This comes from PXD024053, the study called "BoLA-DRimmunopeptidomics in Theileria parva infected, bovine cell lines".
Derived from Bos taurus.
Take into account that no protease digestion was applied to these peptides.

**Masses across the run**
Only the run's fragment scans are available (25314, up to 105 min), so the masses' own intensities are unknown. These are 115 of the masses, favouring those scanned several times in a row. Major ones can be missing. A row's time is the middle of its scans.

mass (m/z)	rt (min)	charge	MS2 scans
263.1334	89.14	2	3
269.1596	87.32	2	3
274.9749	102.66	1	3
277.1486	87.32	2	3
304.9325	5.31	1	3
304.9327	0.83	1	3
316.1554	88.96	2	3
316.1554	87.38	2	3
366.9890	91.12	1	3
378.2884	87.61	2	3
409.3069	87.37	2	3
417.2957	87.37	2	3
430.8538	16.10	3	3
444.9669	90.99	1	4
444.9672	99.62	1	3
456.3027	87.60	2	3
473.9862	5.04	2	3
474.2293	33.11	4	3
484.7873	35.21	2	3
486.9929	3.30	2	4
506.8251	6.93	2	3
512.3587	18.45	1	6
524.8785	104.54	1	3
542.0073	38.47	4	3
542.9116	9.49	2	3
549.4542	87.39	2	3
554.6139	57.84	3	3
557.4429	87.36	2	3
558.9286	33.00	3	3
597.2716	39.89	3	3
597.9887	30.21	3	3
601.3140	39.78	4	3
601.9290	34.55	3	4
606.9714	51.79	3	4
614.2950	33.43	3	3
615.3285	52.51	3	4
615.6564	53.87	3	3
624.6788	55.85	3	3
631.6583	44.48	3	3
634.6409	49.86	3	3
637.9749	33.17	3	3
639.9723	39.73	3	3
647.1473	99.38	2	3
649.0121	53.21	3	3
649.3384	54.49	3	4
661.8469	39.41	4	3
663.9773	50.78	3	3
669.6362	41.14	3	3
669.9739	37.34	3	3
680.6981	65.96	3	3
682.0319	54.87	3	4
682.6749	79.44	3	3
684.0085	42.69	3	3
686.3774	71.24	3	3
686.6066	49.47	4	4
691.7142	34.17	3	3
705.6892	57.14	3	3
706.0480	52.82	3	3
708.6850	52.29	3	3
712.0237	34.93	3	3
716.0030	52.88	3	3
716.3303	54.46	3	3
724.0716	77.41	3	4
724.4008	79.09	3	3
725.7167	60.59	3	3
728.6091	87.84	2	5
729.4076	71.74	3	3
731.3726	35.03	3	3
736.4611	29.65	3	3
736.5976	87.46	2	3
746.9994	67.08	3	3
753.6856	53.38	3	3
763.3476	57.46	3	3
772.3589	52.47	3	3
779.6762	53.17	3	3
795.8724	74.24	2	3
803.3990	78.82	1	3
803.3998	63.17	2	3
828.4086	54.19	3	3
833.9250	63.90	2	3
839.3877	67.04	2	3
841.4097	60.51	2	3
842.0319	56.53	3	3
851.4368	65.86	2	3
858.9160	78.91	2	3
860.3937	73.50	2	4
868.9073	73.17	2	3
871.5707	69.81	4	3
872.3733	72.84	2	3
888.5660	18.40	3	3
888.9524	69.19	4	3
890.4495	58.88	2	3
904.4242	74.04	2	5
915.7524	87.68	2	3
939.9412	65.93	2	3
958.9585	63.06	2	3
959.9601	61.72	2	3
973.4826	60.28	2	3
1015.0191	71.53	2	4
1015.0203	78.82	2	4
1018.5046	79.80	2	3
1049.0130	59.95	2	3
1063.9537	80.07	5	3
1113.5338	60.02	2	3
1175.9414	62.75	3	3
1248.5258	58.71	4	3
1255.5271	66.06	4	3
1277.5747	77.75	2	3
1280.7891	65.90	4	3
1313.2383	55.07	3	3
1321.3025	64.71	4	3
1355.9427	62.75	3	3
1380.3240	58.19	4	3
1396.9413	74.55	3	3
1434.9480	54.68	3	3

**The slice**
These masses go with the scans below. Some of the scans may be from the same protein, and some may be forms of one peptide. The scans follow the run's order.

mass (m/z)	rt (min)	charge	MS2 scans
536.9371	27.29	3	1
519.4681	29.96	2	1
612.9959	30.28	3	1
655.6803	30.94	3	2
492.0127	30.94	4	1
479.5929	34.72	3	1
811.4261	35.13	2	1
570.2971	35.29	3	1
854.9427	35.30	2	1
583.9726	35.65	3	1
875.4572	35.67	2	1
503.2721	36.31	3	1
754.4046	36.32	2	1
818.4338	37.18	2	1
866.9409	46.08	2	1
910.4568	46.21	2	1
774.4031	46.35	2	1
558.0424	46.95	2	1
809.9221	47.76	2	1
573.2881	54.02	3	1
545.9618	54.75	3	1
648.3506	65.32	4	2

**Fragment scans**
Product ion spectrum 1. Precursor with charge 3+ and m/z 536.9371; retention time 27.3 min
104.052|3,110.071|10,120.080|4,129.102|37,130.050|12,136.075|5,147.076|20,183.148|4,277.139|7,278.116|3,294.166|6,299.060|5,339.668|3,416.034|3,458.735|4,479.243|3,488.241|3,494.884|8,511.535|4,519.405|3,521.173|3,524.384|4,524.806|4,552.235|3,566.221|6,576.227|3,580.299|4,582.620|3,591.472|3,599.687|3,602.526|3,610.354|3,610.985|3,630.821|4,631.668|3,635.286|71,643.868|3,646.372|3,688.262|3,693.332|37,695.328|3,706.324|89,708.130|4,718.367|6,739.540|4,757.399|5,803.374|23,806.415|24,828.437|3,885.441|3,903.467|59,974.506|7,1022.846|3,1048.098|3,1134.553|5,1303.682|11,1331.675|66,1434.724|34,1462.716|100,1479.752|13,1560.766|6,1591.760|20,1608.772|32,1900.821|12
Annotated peaks:
b13: 1462.716
b6: 706.324
b5: 635.286
b12: 1331.675
y8: 903.467
y6: 693.332
a13: 1434.724
y7: 806.415
b7: 803.374
y1: 147.076
y1-17: 130.050
a12: 1303.682
immonium H: 110.071
y9: 974.506
b2-17: 277.139
b2: 294.166
b8^2: 458.735
b10^2: 580.299
b11^2: 630.821
y2: 278.116
immonium M: 104.052
y9-17^2: 479.243
Top candidate: HRPEDAPLSRTAMQ
Estimated confidence: very strong
Could also be: none close
Source protein: phosphatidylinositol-3,4,5-trisphosphate 5-phosphatase (INPP5D, A7MBK3)

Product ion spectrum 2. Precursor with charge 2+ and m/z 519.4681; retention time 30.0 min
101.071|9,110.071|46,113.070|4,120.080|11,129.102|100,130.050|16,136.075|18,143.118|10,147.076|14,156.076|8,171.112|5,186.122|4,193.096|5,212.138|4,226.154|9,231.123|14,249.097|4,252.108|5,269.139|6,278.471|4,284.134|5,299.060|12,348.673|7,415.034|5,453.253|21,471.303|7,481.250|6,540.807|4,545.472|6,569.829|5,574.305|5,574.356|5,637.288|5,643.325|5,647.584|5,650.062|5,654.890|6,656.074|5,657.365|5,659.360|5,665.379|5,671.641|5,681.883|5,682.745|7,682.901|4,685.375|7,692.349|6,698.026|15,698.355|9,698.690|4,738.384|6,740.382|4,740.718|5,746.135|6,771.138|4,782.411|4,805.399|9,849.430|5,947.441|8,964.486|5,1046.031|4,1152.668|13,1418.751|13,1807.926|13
Annotated peaks: no ion series assigned
Top candidate: none found

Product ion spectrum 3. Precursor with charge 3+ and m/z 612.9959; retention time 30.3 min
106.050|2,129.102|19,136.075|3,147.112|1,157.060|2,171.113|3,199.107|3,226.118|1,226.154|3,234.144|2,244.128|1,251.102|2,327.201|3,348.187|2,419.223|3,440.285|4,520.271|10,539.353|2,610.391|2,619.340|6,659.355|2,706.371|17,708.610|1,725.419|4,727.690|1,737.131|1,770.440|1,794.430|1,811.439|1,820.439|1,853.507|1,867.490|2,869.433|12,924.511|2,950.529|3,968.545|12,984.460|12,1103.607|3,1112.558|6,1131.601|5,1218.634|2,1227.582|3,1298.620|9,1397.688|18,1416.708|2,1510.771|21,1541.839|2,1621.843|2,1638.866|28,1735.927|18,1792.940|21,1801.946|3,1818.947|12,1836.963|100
Annotated peaks:
parent: 1836.963
y15: 1638.866
y14: 1510.771
y1-18: 129.102
y13: 1397.688
y16: 1735.927
y7: 706.371
y8: 869.433
b9: 968.545
y9: 984.460
y5: 520.271
y12: 1298.620
y6: 619.340
y10: 1112.558
b10: 1131.601
b7: 725.419
b4: 440.285
b3: 327.201
a10: 1103.607
PK internal: 226.154
a2: 171.113
y4: 419.223
y11: 1227.582
immonium Y: 136.075
b9-18: 950.529
b2: 199.107
b5: 539.353
y2: 234.144
b6: 610.391
y3: 348.187
y15-17: 1621.843
b11: 1218.634
YS internal: 251.102
b12^2: 659.355
b8: 853.507
y1: 147.112
DK internal: 244.128
Top candidate: TPKIVADKDYSVTANSK
Estimated confidence: very strong
Could also be: none close
Source protein: L-lactate dehydrogenase B chain (LDHB, Q5E9B1)

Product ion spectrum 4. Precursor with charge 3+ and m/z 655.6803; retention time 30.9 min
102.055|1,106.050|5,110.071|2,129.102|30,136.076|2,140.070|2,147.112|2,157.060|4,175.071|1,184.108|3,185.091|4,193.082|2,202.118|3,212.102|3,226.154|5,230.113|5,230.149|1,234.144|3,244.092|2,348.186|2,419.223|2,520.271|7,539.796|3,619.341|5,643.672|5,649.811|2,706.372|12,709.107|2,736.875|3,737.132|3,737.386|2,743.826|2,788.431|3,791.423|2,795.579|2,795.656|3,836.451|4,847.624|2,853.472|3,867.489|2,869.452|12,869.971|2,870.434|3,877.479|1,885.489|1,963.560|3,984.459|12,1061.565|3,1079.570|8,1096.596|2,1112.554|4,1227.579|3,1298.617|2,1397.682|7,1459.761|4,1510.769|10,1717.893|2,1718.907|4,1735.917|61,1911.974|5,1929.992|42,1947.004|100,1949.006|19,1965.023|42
Relative to scan 3, this peptide measures about 128.05 Da heavier. The peaks in common include that scan's y7, y9, y10, y11, y12, y13, y14 and y16. Moved by the same mass: that scan's b7 to 853.472 (b8 here), b9 to 1096.596 (b10 here).
Annotated peaks:
y16: 1735.917
parent: 1965.023
y1-18: 129.102
y9: 984.459
y7: 706.372
y14: 1510.769
b10-17: 1079.570
y13: 1397.682
y5: 520.271
b2: 230.113
y6: 619.341
y16-18 M+1: 1718.907
b8-17: 836.451
y10: 1112.554
a2: 202.118
y11: 1227.579
b2-18: 212.102
b10-18^2: 539.796
b9-18: 963.560
b8: 853.472
y2: 234.144
y12^2: 649.811
y16-18: 1717.893
immonium Y: 136.076
b10: 1096.596
y3: 348.186
y12: 1298.617
y4: 419.223
y1: 147.112
Top candidate: QTPKIVADKDYSVTANSK
Estimated confidence: very strong
Could also be: none close
Source protein: L-lactate dehydrogenase B chain (LDHB, Q5E9B1)

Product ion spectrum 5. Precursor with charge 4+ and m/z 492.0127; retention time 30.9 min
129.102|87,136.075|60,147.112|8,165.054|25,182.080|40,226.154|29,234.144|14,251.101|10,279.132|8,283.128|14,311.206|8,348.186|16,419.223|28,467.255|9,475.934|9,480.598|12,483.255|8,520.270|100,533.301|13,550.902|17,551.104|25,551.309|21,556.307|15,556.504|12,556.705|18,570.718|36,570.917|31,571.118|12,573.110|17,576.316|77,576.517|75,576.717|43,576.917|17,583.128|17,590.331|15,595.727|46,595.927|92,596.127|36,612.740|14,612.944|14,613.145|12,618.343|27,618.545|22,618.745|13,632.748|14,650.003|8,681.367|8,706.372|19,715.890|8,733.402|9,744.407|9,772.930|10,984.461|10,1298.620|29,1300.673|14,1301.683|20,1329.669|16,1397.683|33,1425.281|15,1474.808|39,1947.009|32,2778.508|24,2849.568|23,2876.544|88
The same neutral mass as scan 4, in a different charge state and at about the same time. Shared peaks include that scan's y2, y3, y4, y5, y7, y9, y12 and y13.
Annotated peaks:
y5: 520.270
y1-18: 129.102
immonium Y: 136.075
y13: 1397.683
y12: 1298.620
y4: 419.223
y7: 706.372
b12-17: 1329.669
y3: 348.186
y2: 234.144
y9: 984.461
y1: 147.112
Top candidate: QTPKIVADKDYSVTANSK
Estimated confidence: very strong
Could also be: none close
Source protein: L-lactate dehydrogenase B chain (LDHB, Q5E9B1)

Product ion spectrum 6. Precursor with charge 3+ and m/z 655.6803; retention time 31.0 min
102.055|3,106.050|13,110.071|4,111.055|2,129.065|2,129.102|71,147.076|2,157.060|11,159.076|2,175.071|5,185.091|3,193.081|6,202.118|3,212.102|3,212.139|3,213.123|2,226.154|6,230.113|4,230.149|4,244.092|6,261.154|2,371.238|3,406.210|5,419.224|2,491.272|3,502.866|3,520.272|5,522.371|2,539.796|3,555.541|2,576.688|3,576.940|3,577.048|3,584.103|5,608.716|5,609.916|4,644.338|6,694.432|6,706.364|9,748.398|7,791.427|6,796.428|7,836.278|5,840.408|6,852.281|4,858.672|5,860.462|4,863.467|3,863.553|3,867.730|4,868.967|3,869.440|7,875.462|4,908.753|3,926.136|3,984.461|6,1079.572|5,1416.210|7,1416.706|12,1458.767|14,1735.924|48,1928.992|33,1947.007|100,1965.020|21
The same precursor as scan 4 and at about the same time. The peaks in common include scan 4's b2, y4, y5, y7, y9 and y16.
Annotated peaks:
y1-18: 129.102
y16: 1735.924
parent: 1965.020
y7: 706.364
y8: 869.440
y9: 984.461
y5: 520.272
b10-17: 1079.572
b2: 230.113
b2-18: 212.102
b10-18^2: 539.796
a2: 202.118
y4: 419.224
Top candidate: QTPKIVADKDYSVTANSK
Estimated confidence: strong
Could also be: none close
Source protein: L-lactate dehydrogenase B chain (LDHB, Q5E9B1)

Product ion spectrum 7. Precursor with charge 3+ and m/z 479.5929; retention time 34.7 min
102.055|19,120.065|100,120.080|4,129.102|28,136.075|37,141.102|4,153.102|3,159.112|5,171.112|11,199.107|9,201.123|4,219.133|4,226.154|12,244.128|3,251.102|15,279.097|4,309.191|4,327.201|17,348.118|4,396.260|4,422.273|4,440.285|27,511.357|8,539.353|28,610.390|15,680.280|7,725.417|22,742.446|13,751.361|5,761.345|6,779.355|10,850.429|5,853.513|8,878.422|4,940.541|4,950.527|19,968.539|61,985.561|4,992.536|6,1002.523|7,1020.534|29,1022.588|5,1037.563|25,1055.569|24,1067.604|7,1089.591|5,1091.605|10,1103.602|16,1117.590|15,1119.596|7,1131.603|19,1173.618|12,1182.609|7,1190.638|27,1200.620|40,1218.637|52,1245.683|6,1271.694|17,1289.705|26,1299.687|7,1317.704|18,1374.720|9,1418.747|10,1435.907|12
Compared with scan 3, this peptide measures about 400.21 Da lighter. Shared peaks include scan 3's b4, b5, b6, b7, b8, b9, b10 and b11. Moved by the same mass: scan 3's y5 to 120.065 (y1 here), y6 to 219.133 (y2 here).
Annotated peaks:
y1: 120.065
b9: 968.539
b11: 1218.637
b11-18: 1200.620
immonium Y: 136.075
b5: 539.353
a11: 1190.638
b4: 440.285
a12: 1289.705
b7: 725.417
y1-18: 102.055
b9-18: 950.527
b10: 1131.603
b12: 1317.704
b3: 327.201
a10: 1103.602
b6: 610.390
YS internal: 251.102
PK internal: 226.154
a2: 171.112
b2: 199.107
a5: 511.357
b8: 853.513
b12-18: 1299.687
y2-18: 201.123
a9: 940.541
y2: 219.133
b4-18: 422.273
b3-18: 309.191
DY internal: 279.097
DK internal: 244.128
Top candidate: TPKIVADKDYSVT
Estimated confidence: very strong
Could also be: none close
Source protein: L-lactate dehydrogenase B chain (LDHB, Q5E9B1)

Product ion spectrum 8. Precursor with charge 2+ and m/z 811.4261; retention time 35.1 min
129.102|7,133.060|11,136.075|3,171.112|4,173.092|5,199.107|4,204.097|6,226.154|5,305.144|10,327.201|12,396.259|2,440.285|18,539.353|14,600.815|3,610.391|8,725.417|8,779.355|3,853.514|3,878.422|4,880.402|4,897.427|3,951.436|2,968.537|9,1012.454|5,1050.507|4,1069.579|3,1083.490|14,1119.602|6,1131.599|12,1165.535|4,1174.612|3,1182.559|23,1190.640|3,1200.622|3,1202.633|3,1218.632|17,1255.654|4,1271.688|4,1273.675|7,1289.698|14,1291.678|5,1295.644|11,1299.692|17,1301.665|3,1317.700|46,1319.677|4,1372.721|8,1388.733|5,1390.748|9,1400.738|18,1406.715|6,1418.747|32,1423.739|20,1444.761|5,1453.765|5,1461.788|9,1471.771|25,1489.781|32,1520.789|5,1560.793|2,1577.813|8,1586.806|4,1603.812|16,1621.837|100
Relative to scan 7, this peptide measures about 185.08 Da heavier. Shared peaks include scan 7's b5, b6, b7, b8, b9, b10, b11 and b12. Shifted by that mass: that scan's y1 to 305.144 (y3 here).
Annotated peaks:
parent: 1621.837
b12: 1317.700
b13: 1418.747
b14: 1489.781
b14-18: 1471.771
y11: 1182.559
y13: 1423.739
b13-18: 1400.738
b4: 440.285
b11: 1218.632
b12-18: 1299.692
y10: 1083.490
b5: 539.353
a12: 1289.698
b10: 1131.599
b3: 327.201
y12: 1295.644
y1: 133.060
y3: 305.144
b9: 968.537
a13: 1390.748
a14: 1461.788
b6: 610.391
b7: 725.417
y2: 204.097
y13-17: 1406.715
y14: 1520.789
y9: 1012.454
PK internal: 226.154
TA internal: 173.092
b2: 199.107
y11-17: 1165.535
y8-17: 880.402
a2: 171.112
b11-18^2: 600.815
b11-18: 1200.622
b8: 853.514
y8: 897.427
a11: 1190.640
immonium Y: 136.075
Top candidate: TPKIVADKDYSVTAN
Estimated confidence: very strong
Could also be: none close
Source protein: L-lactate dehydrogenase B chain (LDHB, Q5E9B1)

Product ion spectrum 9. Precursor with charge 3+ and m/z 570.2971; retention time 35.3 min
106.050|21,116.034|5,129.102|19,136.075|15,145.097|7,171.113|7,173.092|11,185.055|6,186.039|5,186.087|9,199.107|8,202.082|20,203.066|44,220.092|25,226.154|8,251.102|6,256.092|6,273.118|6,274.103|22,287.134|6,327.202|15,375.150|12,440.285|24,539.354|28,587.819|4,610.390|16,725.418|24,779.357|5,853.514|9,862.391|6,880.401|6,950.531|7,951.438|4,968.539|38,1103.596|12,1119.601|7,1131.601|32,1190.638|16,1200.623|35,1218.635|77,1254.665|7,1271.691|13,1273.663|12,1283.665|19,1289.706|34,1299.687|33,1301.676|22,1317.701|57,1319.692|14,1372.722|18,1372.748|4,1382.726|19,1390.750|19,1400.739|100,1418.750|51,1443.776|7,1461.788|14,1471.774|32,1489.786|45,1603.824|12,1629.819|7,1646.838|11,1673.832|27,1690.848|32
Against scan 8, the neutral mass is about 87.03 Da heavier. Recurring here: that scan's b7, b8, b9, b10, b11, b12, b13 and b14. Shifted by that mass: that scan's y1 to 220.092 (y2 here).
Annotated peaks:
b13-18: 1400.739
b11: 1218.635
b12: 1317.701
b13: 1418.750
b14: 1489.786
y2-17: 203.066
b9: 968.539
b11-18: 1200.623
a12: 1289.706
b12-18: 1299.687
b14-18: 1471.774
b10: 1131.601
b5: 539.354
y2: 220.092
b4: 440.285
b7: 725.418
y3-17: 274.103
y1: 106.050
y2-18: 202.082
a13: 1390.750
b6: 610.390
a11: 1190.638
b3: 327.202
immonium Y: 136.075
a14: 1461.788
b15: 1603.824
y4-17: 375.150
TA internal: 173.092
AN internal: 186.087
b8: 853.514
PK internal: 226.154
b2: 199.107
TA-28 internal: 145.097
a2: 171.113
b9-18: 950.531
y3-18: 273.118
YS internal: 251.102
TAN internal: 287.134
Top candidate: TPKIVADKDYSVTANS
Estimated confidence: very strong
Could also be: none close
Source protein: L-lactate dehydrogenase B chain (LDHB, Q5E9B1)

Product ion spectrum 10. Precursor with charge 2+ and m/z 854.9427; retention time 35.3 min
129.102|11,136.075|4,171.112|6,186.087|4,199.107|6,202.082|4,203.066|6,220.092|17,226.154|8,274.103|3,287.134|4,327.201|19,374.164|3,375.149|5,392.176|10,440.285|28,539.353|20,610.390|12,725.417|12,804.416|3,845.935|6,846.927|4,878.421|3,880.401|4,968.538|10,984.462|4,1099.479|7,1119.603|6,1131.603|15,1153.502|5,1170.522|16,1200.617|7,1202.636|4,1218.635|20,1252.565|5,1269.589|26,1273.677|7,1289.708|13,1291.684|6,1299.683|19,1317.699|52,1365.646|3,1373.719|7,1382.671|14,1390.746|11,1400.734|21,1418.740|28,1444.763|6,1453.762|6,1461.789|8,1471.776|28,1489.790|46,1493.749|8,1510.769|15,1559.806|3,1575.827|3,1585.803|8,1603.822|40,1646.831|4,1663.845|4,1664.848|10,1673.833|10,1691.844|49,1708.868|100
The same neutral mass as scan 9, in a different charge state and at about the same time. Shared peaks include scan 9's b9, b10, b11, b12, b13, b14, b15 and y2.
Annotated peaks:
parent: 1708.868
b12: 1317.699
b14: 1489.790
b15: 1603.822
b4: 440.285
b14-18: 1471.776
b13: 1418.740
y12: 1269.589
b13-18: 1400.734
b5: 539.353
b11: 1218.635
b3: 327.201
b12-18: 1299.683
y2: 220.092
y11: 1170.522
b10: 1131.603
y14: 1510.769
y13: 1382.671
a12: 1289.708
b6: 610.390
b7: 725.417
a13: 1390.746
b9: 968.538
y4: 392.176
y14-17: 1493.749
b15-18: 1585.803
PK internal: 226.154
a14: 1461.789
b11-18: 1200.617
y10: 1099.479
y2-17: 203.066
a2: 171.112
parent-18^2: 845.935
b2: 199.107
y12-17: 1252.565
y11-17: 1153.502
y4-17: 375.149
AN internal: 186.087
TAN internal: 287.134
y2-18: 202.082
immonium Y: 136.075
y9: 984.462
y13-17: 1365.646
y3-17: 274.103
y4-18: 374.164
a15: 1575.827
y15^2: 804.416
Top candidate: TPKIVADKDYSVTANS
Estimated confidence: very strong
Could also be: none close
Source protein: L-lactate dehydrogenase B chain (LDHB, Q5E9B1)

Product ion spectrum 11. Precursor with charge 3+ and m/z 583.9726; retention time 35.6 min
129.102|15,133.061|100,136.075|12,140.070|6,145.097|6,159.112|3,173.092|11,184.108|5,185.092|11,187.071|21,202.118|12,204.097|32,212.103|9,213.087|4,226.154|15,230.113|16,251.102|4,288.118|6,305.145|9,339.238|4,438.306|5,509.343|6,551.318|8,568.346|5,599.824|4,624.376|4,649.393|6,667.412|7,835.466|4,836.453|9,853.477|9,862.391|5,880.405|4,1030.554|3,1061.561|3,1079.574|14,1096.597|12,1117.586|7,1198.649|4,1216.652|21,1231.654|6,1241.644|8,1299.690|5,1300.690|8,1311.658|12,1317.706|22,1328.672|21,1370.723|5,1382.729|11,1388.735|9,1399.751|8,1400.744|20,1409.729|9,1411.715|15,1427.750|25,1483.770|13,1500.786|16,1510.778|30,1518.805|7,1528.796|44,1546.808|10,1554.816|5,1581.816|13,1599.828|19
Relative to scan 8, this peptide measures about 128.06 Da heavier. Recurring here: that scan's y1, y2 and y3. Moved by the same mass: that scan's b4 to 568.346 (b5 here), b5 to 667.412 (b6 here), b7 to 853.477 (b8 here), b9 to 1096.597 (b10 here), b13 to 1546.808 (b14 here).
Annotated peaks:
y1: 133.061
b14-18: 1528.796
y2: 204.097
b13-18: 1427.750
b12-18: 1328.672
y2-17: 187.071
b15-18: 1599.828
b2: 230.113
PK internal: 226.154
b10-17: 1079.574
b10: 1096.597
a2: 202.118
immonium Y: 136.075
TA internal: 173.092
b14: 1546.808
b8-17: 836.453
b8: 853.477
b2-18: 212.103
y3: 305.145
b11-18: 1241.644
b5-17: 551.318
a14: 1518.805
b6: 667.412
y3-17: 288.118
TA-28 internal: 145.097
PKIVA internal: 509.343
PKIV internal: 438.306
b5: 568.346
y8-17: 880.405
YS internal: 251.102
b8-18: 835.466
b2-17: 213.087
PKI internal: 339.238
Top candidate: QTPKIVADKDYSVTAN
Estimated confidence: very strong
Could also be: none close
Source protein: L-lactate dehydrogenase B chain (LDHB, Q5E9B1)

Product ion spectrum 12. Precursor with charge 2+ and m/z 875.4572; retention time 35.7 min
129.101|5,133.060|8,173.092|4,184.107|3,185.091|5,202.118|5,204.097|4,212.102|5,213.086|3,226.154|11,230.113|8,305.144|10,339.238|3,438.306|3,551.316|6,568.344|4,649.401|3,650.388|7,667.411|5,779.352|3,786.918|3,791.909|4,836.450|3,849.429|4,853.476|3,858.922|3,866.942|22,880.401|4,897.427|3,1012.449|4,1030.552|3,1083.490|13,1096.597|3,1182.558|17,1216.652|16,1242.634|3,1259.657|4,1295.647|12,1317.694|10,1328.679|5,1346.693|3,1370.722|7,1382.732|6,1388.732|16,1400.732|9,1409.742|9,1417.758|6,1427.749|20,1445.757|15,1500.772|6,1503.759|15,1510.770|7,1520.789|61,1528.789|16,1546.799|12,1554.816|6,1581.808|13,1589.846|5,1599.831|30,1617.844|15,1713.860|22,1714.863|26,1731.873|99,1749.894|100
The same neutral mass as scan 11, at another charge and at about the same time. Shared peaks include scan 11's b5, b6, b8, b10, b14, y1, y2 and y3.
Annotated peaks:
parent: 1749.894
y14: 1520.789
b15-18: 1599.831
parent-17^2: 866.942
b13-18: 1427.749
y11: 1182.558
b14-18: 1528.789
b13: 1445.757
y14-17: 1503.759
b15: 1617.844
y10: 1083.490
b14: 1546.799
y12: 1295.647
PK internal: 226.154
y3: 305.144
b2: 230.113
y1: 133.060
b6-17: 650.388
b5-17: 551.316
a13: 1417.758
b12-18: 1328.679
a2: 202.118
b2-18: 212.102
a15: 1589.846
b6: 667.411
TA internal: 173.092
b11: 1259.657
y2: 204.097
b5: 568.344
y8-17: 880.401
y9: 1012.449
b10: 1096.597
b8: 853.476
PKIV internal: 438.306
b8-17: 836.450
PKI internal: 339.238
b11-17: 1242.634
b6-18: 649.401
b12: 1346.693
y8: 897.427
b2-17: 213.086
Top candidate: QTPKIVADKDYSVTAN
Estimated confidence: very strong
Could also be: none close
Source protein: L-lactate dehydrogenase B chain (LDHB, Q5E9B1)

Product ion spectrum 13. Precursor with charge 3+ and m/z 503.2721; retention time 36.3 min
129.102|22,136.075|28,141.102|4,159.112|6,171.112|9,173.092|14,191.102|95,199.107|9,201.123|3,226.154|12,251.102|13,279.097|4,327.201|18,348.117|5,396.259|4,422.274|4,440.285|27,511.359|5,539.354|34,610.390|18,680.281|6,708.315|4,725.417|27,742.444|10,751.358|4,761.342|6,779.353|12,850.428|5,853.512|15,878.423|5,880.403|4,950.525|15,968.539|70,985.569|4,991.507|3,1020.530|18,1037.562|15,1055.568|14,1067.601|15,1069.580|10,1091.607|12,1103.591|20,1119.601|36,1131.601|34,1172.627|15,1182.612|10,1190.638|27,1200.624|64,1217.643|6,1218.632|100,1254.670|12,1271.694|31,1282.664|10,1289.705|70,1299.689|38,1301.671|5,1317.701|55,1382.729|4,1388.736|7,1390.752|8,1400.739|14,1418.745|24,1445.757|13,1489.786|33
Relative to scan 7, the neutral mass is about 71.04 Da heavier. Shared peaks include scan 7's b5, b6, b7, b8, b9, b10, b11 and b12. Shifted by that mass: scan 7's y1 to 191.102 (y2 here).
Annotated peaks:
b11: 1218.632
y2: 191.102
a12: 1289.705
b9: 968.539
b11-18: 1200.624
b12: 1317.701
b12-18: 1299.689
b10: 1131.601
b5: 539.354
immonium Y: 136.075
b7: 725.417
a11: 1190.638
b4: 440.285
b13: 1418.745
b6: 610.390
b3: 327.201
b8: 853.512
b9-18: 950.525
b13-18: 1400.739
y2-18: 173.092
YS internal: 251.102
PK internal: 226.154
b2: 199.107
a2: 171.112
a13: 1390.752
y13-18: 1388.736
a5: 511.359
y8-18: 880.403
b4-18: 422.274
DY internal: 279.097
VT internal: 201.123
Top candidate: TPKIVADKDYSVTA
Estimated confidence: very strong
Could also be: none close
Source protein: L-lactate dehydrogenase B chain (LDHB, Q5E9B1)

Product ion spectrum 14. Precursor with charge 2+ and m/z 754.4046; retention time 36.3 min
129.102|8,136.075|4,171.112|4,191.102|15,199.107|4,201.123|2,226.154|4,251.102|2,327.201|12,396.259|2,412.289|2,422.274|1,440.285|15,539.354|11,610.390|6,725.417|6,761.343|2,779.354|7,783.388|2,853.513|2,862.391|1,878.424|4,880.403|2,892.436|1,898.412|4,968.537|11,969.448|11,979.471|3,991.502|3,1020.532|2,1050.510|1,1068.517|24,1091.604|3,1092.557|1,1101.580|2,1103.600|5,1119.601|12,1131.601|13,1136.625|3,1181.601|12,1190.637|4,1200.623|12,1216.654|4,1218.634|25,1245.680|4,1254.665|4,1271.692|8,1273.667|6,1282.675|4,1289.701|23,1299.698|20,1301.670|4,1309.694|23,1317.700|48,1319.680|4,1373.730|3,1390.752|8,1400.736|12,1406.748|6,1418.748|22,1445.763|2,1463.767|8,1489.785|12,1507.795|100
Same neutral mass as scan 13, in a different charge state and at about the same time. The peaks in common include that scan's b7, b8, b9, b10, b11, b12, b13 and y2.
Annotated peaks:
parent: 1507.795
b12: 1317.700
b11: 1218.634
y10: 1068.517
y12: 1309.694
a12: 1289.701
b13: 1418.748
b12-18: 1299.698
b4: 440.285
y2: 191.102
b10: 1131.601
b13-18: 1400.736
b3: 327.201
b11-18: 1200.623
y11: 1181.601
y9: 969.448
b5: 539.354
b9: 968.537
a13: 1390.752
b6: 610.390
y13: 1406.748
b7: 725.417
a10: 1103.600
b2: 199.107
PK internal: 226.154
y8: 898.412
a11: 1190.637
a2: 171.112
immonium Y: 136.075
b8: 853.513
y8-18: 880.403
VT internal: 201.123
a4: 412.289
y7: 783.388
YS internal: 251.102
b4-18: 422.274
y10-18: 1050.510
Top candidate: TPKIVADKDYSVTA
Estimated confidence: very strong
Could also be: none close
Source protein: L-lactate dehydrogenase B chain (LDHB, Q5E9B1)

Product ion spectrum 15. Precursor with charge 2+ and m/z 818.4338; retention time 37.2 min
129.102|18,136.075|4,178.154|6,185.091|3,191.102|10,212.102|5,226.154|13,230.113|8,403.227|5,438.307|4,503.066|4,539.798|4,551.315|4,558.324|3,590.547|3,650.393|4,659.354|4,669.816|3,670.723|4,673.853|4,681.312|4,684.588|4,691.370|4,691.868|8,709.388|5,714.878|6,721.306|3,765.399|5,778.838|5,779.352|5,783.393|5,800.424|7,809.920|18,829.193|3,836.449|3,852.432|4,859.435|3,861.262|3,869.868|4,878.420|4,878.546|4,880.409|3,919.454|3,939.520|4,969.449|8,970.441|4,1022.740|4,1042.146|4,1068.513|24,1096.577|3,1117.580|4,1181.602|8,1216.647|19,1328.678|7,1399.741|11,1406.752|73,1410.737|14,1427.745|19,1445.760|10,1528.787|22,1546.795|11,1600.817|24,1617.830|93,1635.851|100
Relative to scan 11, this peptide measures about 114.04 Da lighter. Shared peaks include that scan's b2 and b14. Moved by the same mass: that scan's y3 to 191.102 (y2 here).
Annotated peaks:
parent: 1635.851
y13: 1406.752
y10: 1068.513
b14-18: 1528.787
b13-18: 1427.745
parent-17^2: 809.920
b14: 1546.795
b13: 1445.760
y2: 191.102
y9: 969.449
y11: 1181.602
b2: 230.113
b12-18: 1328.678
b13-17^2: 714.878
y7: 783.393
b14-17^2: 765.399
b2-18: 212.102
immonium Y: 136.075
b5-17: 551.315
b12^2: 673.853
b6-17: 650.393
b10-18^2: 539.798
PKIV internal: 438.307
b8-17: 836.449
y8-18: 880.409
Top candidate: QTPKIVADKDYSVTA
Estimated confidence: very strong
Could also be: none close
Source protein: L-lactate dehydrogenase B chain (LDHB, Q5E9B1)

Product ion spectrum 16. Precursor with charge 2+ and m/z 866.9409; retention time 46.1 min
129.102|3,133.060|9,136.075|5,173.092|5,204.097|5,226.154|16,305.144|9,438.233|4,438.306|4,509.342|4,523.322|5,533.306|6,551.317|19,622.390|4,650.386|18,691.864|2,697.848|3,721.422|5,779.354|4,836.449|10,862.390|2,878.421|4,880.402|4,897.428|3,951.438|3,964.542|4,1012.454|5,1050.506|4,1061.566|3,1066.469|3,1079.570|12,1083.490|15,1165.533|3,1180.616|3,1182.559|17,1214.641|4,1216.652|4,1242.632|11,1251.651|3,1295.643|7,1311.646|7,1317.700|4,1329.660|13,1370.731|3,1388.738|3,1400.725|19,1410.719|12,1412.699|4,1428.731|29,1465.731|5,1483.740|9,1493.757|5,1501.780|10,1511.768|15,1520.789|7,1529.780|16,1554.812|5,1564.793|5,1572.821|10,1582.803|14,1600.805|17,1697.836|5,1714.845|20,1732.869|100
Compared with scan 11, the neutral mass is about 17.03 Da lighter. The peaks in common include scan 11's y1, y2 and y3. Moved by the same mass: that scan's b5 to 551.317, b6 to 650.386, b8 to 836.449, b10 to 1079.570, b14 to 1529.780.
Annotated peaks:
parent: 1732.869
b13: 1428.731
b5: 551.317
b6: 650.386
b15: 1600.805
y11: 1182.559
b14: 1529.780
PK internal: 226.154
y10: 1083.490
b14-18: 1511.768
b15-18: 1582.803
b12: 1329.660
b10: 1079.570
b13-18: 1410.719
b11: 1242.632
a14: 1501.780
b8: 836.449
a15: 1572.821
y1: 133.060
y3: 305.144
y14: 1520.789
y12: 1295.643
b12-18: 1311.646
b5-18: 533.306
a5: 523.322
immonium Y: 136.075
TA internal: 173.092
b7: 721.422
y2: 204.097
y9: 1012.454
PKIV internal: 438.306
y8-17: 880.402
b9: 964.542
PKIVA internal: 509.342
a11: 1214.641
a6: 622.390
b4: 438.233
y11-17: 1165.533
y8: 897.428
y10-17: 1066.469
b10-18: 1061.566
Top candidate: (pyro)-QTPKIVADKDYSVTAN
Estimated confidence: very strong
Could also be: none close
Source protein: L-lactate dehydrogenase B chain (LDHB, Q5E9B1)

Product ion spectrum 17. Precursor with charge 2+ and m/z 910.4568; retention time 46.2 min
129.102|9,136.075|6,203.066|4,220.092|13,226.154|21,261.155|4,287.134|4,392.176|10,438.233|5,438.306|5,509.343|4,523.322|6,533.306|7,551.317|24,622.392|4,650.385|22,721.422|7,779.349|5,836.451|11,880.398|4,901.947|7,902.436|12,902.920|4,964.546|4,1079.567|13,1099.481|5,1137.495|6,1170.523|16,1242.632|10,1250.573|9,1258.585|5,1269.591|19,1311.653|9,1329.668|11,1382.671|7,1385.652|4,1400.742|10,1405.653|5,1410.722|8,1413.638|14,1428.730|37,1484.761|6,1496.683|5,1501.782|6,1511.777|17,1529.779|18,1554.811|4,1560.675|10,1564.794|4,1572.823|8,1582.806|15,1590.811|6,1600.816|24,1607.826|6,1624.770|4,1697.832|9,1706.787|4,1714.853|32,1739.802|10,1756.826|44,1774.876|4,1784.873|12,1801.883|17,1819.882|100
Relative to scan 16, the neutral mass is about 87.03 Da heavier. The peaks in common include that scan's b8, b9, b10, b11, b12, b13, b14 and b15. Moved by the same mass: scan 16's y1 to 220.092 (y2 here), y3 to 392.176 (y4 here), y9 to 1099.481 (y10 here), y10 to 1170.523 (y11 here), y11 to 1269.591 (y12 here).
Annotated peaks:
b13: 1428.730
b16: 1714.853
b5: 551.317
b15: 1600.816
b6: 650.385
PK internal: 226.154
y12: 1269.591
b14: 1529.779
b14-18: 1511.777
y11: 1170.523
b15-18: 1582.806
y2: 220.092
b10: 1079.567
b12: 1329.668
b8: 836.451
b11: 1242.632
y4: 392.176
a13: 1400.742
b12-18: 1311.653
b16-17: 1697.832
a15: 1572.823
b13-18: 1410.722
parent-17^2: 901.947
b7: 721.422
b5-18: 533.306
y13: 1382.671
a14: 1501.782
a5: 523.322
y15: 1607.826
immonium Y: 136.075
PKIV internal: 438.306
y10: 1099.481
b4: 438.233
b9: 964.546
y2-17: 203.066
PKIVA internal: 509.343
a6: 622.392
TAN internal: 287.134
Top candidate: (pyro)-QTPKIVADKDYSVTANS
Estimated confidence: very strong
Could also be: none close
Source protein: L-lactate dehydrogenase B chain (LDHB, Q5E9B1)
Further peaks fit a co-eluting peptide: GTEQFTAMRDLYM(ox)KN, charge 2, m/z 910.92; its peaks: y2 261.155, b10 1137.495, b11 1250.573, y10 1258.585, y11 1405.653, b12 1413.638, b13 1560.675

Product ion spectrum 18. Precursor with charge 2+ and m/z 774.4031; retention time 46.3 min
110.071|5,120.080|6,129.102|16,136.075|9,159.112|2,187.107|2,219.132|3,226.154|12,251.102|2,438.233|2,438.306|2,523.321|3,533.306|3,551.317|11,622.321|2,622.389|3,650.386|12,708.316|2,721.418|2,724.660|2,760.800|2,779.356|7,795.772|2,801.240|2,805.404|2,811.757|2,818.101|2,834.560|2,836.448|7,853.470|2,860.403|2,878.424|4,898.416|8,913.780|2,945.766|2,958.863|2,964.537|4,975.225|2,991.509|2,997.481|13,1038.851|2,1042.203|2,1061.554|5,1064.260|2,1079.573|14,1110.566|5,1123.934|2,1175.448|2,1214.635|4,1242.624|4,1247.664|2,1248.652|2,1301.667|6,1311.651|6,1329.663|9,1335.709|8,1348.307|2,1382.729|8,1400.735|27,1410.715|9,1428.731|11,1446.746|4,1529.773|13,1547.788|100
Relative to scan 16, the neutral mass is about 185.08 Da lighter. The peaks in common include that scan's b6, b7, b8, b9, b10, b11, b12 and b13. Shifted by that mass: scan 16's y10 to 898.416 (y8 here), y11 to 997.481 (y9 here), y12 to 1110.566 (y10 here), y14 to 1335.709 (y12 here).
Annotated peaks:
parent: 1547.788
a13: 1400.735
b10: 1079.573
y9: 997.481
b6: 650.386
b13: 1428.731
b5: 551.317
immonium Y: 136.075
b13-18: 1410.715
b12: 1329.663
y12: 1335.709
y8: 898.416
b8: 836.448
b12-18: 1311.651
a12: 1301.667
y10: 1110.566
b10-18: 1061.554
b11: 1242.624
b9: 964.537
a11: 1214.635
a5: 523.321
b5-18: 533.306
y2: 219.132
a6: 622.389
b7: 721.418
PKIV internal: 438.306
b4: 438.233
Top candidate: (pyro)-QTPKIVADKDYSVT
Estimated confidence: very strong
Could also be: none close
Source protein: L-lactate dehydrogenase B chain (LDHB, Q5E9B1)

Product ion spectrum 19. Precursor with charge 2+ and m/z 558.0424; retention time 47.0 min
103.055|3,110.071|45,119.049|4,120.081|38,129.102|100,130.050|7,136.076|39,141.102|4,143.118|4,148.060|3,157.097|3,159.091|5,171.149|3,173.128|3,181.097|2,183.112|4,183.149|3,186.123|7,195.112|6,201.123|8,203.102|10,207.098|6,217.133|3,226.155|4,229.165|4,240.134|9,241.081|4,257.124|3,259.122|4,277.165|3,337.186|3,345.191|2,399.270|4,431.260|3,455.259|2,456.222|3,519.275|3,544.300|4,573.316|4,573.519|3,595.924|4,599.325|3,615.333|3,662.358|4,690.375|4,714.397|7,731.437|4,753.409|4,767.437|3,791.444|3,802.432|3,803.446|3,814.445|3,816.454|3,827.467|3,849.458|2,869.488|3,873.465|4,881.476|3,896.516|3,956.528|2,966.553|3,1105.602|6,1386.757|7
Annotated peaks: no ion series assigned
Top candidate: none found

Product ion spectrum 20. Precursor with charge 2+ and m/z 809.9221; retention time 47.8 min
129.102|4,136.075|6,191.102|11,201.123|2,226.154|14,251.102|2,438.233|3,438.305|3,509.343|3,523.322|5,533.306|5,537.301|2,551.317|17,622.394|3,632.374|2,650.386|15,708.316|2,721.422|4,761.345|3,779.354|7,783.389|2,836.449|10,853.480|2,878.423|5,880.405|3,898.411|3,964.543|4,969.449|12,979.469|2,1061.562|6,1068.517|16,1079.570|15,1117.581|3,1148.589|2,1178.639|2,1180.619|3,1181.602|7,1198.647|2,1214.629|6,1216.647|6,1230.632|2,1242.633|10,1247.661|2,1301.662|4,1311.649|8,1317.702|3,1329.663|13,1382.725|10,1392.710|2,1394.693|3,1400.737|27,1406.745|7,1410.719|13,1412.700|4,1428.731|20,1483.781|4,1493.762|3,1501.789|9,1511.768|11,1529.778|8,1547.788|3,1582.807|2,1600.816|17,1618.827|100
Relative to scan 15, the neutral mass is about 17.02 Da lighter. Shared peaks include that scan's y2, y7, y9, y10, y11 and y13. Moved by the same mass: scan 15's b13 to 1428.731, b14 to 1529.778.
Annotated peaks:
parent: 1618.827
a13: 1400.737
b13: 1428.731
b5: 551.317
y10: 1068.517
b6: 650.386
b10: 1079.570
PK internal: 226.154
b12: 1329.663
b13-18: 1410.719
y9: 969.449
y2: 191.102
b14-18: 1511.768
b11: 1242.633
b8: 836.449
a14: 1501.789
b14: 1529.778
b12-18: 1311.649
y11: 1181.602
y13: 1406.745
immonium Y: 136.075
b10-18: 1061.562
b5-18: 533.306
a5: 523.322
b9: 964.543
b7: 721.422
a12: 1301.662
y8: 898.411
y8-18: 880.405
b4: 438.233
PKIVA internal: 509.343
PKIV internal: 438.305
a6: 622.394
y7: 783.389
VT internal: 201.123
b6-18: 632.374
YS internal: 251.102
Top candidate: (pyro)-QTPKIVADKDYSVTA
Estimated confidence: very strong
Could also be: none close
Source protein: L-lactate dehydrogenase B chain (LDHB, Q5E9B1)

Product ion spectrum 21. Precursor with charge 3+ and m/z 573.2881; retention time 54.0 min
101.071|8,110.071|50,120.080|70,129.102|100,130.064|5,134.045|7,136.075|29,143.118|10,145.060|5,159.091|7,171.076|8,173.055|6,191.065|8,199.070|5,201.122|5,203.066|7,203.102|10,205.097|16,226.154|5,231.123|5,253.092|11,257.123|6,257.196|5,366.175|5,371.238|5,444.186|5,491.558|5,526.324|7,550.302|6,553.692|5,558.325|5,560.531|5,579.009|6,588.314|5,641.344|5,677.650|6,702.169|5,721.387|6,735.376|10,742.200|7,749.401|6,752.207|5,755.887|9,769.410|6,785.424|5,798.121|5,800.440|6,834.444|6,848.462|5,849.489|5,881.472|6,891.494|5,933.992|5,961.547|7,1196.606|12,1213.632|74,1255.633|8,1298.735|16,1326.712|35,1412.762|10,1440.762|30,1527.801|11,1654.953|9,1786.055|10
Annotated peaks:
b10: 1213.632
immonium F: 120.080
immonium H: 110.071
b11: 1326.712
b12: 1440.762
b10-17: 1196.606
HD internal: 253.092
b13: 1527.801
b6: 735.376
a12: 1412.762
b13-17^2: 755.887
y2: 191.065
SD internal: 203.066
b8: 961.547
y2-18: 173.055
b5: 588.314
b7: 848.462
LHD internal: 366.175
PK internal: 226.154
Top candidate: NPKTFFILHDINSDG
Estimated confidence: very strong
Could also be: none close
Source protein: Nucleobindin-1 (NUCB1, Q0P569)

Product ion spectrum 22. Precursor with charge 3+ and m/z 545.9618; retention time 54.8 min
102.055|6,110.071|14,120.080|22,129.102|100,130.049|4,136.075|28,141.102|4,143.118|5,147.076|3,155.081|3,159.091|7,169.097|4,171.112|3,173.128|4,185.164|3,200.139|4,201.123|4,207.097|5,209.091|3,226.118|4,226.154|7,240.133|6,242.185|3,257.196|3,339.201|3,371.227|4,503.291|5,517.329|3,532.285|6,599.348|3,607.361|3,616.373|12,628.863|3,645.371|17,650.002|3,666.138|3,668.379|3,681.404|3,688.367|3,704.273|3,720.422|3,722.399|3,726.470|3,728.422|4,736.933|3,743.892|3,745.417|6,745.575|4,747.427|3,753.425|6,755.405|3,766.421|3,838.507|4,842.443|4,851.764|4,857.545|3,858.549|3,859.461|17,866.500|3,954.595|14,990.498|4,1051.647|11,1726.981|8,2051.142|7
Annotated peaks: no ion series assigned
Top candidate: no reliable match

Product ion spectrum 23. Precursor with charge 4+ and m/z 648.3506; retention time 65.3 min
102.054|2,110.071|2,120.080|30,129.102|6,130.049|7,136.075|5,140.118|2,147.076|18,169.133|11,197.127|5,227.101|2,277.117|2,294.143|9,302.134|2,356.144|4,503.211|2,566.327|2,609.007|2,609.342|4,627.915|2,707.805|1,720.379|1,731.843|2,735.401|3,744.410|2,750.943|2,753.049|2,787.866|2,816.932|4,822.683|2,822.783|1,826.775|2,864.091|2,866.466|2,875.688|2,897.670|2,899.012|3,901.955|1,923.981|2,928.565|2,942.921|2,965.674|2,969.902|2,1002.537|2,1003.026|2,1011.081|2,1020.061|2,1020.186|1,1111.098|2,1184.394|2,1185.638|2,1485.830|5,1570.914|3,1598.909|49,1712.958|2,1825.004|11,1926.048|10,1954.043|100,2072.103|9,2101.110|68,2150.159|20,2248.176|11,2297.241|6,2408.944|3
Annotated peaks:
immonium F: 120.080
b20: 2150.159
y1: 147.076
a2: 169.133
y2: 294.143
y1-17: 130.049
b21: 2297.241
b2: 197.127
PEE internal: 356.144
immonium E: 102.054
PEEF internal: 503.211
immonium H: 110.071
y2-17: 277.117
Top candidate: PVPPLPEHGGKVRFGLIPEEFFQ
Estimated confidence: weak
Could also be: none close
Source protein: ATP synthase peripheral stalk subunit b, mitochondrial (ATP5PB, P13619), if the peptide is right

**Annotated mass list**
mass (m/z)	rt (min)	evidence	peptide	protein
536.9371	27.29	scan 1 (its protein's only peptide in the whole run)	HRPEDAPLSRTAMQ	INPP5D (rests on one peptide)
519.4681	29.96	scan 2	unlabelled	-
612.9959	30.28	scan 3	TPKIVADKDYSVTANSK	LDHB
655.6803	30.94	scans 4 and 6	QTPKIVADKDYSVTANSK	LDHB
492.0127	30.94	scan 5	QTPKIVADKDYSVTANSK	LDHB
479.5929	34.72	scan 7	TPKIVADKDYSVT	LDHB
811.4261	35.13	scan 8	TPKIVADKDYSVTAN	LDHB
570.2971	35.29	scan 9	TPKIVADKDYSVTANS	LDHB
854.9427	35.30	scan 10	TPKIVADKDYSVTANS	LDHB
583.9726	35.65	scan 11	QTPKIVADKDYSVTAN	LDHB
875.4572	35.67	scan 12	QTPKIVADKDYSVTAN	LDHB
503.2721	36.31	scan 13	TPKIVADKDYSVTA	LDHB
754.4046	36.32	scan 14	TPKIVADKDYSVTA	LDHB
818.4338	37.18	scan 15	QTPKIVADKDYSVTA	LDHB
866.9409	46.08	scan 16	(pyro)-QTPKIVADKDYSVTAN	LDHB
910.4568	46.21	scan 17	(pyro)-QTPKIVADKDYSVTANS	LDHB
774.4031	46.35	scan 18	(pyro)-QTPKIVADKDYSVT	LDHB
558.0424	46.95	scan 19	unlabelled	-
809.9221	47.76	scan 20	(pyro)-QTPKIVADKDYSVTA	LDHB
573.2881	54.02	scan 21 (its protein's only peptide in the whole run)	NPKTFFILHDINSDG	NUCB1 (rests on one peptide)
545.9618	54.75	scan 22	unlabelled	-
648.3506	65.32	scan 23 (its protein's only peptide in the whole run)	PVPPLPEHGGKVRFGLIPEEFFQ (uncertain)	ATP5PB, if the peptide is right (rests on one peptide)

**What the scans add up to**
- Scans 3, 4, 5, 6, 7, 8, 9, 10, 11, 12, 13, 14, 15, 16, 17, 18 and 20: 10 peptides of L-lactate dehydrogenase B chain (LDHB, Q5E9B1). These scans cover residues 74-91 of its 334 residues.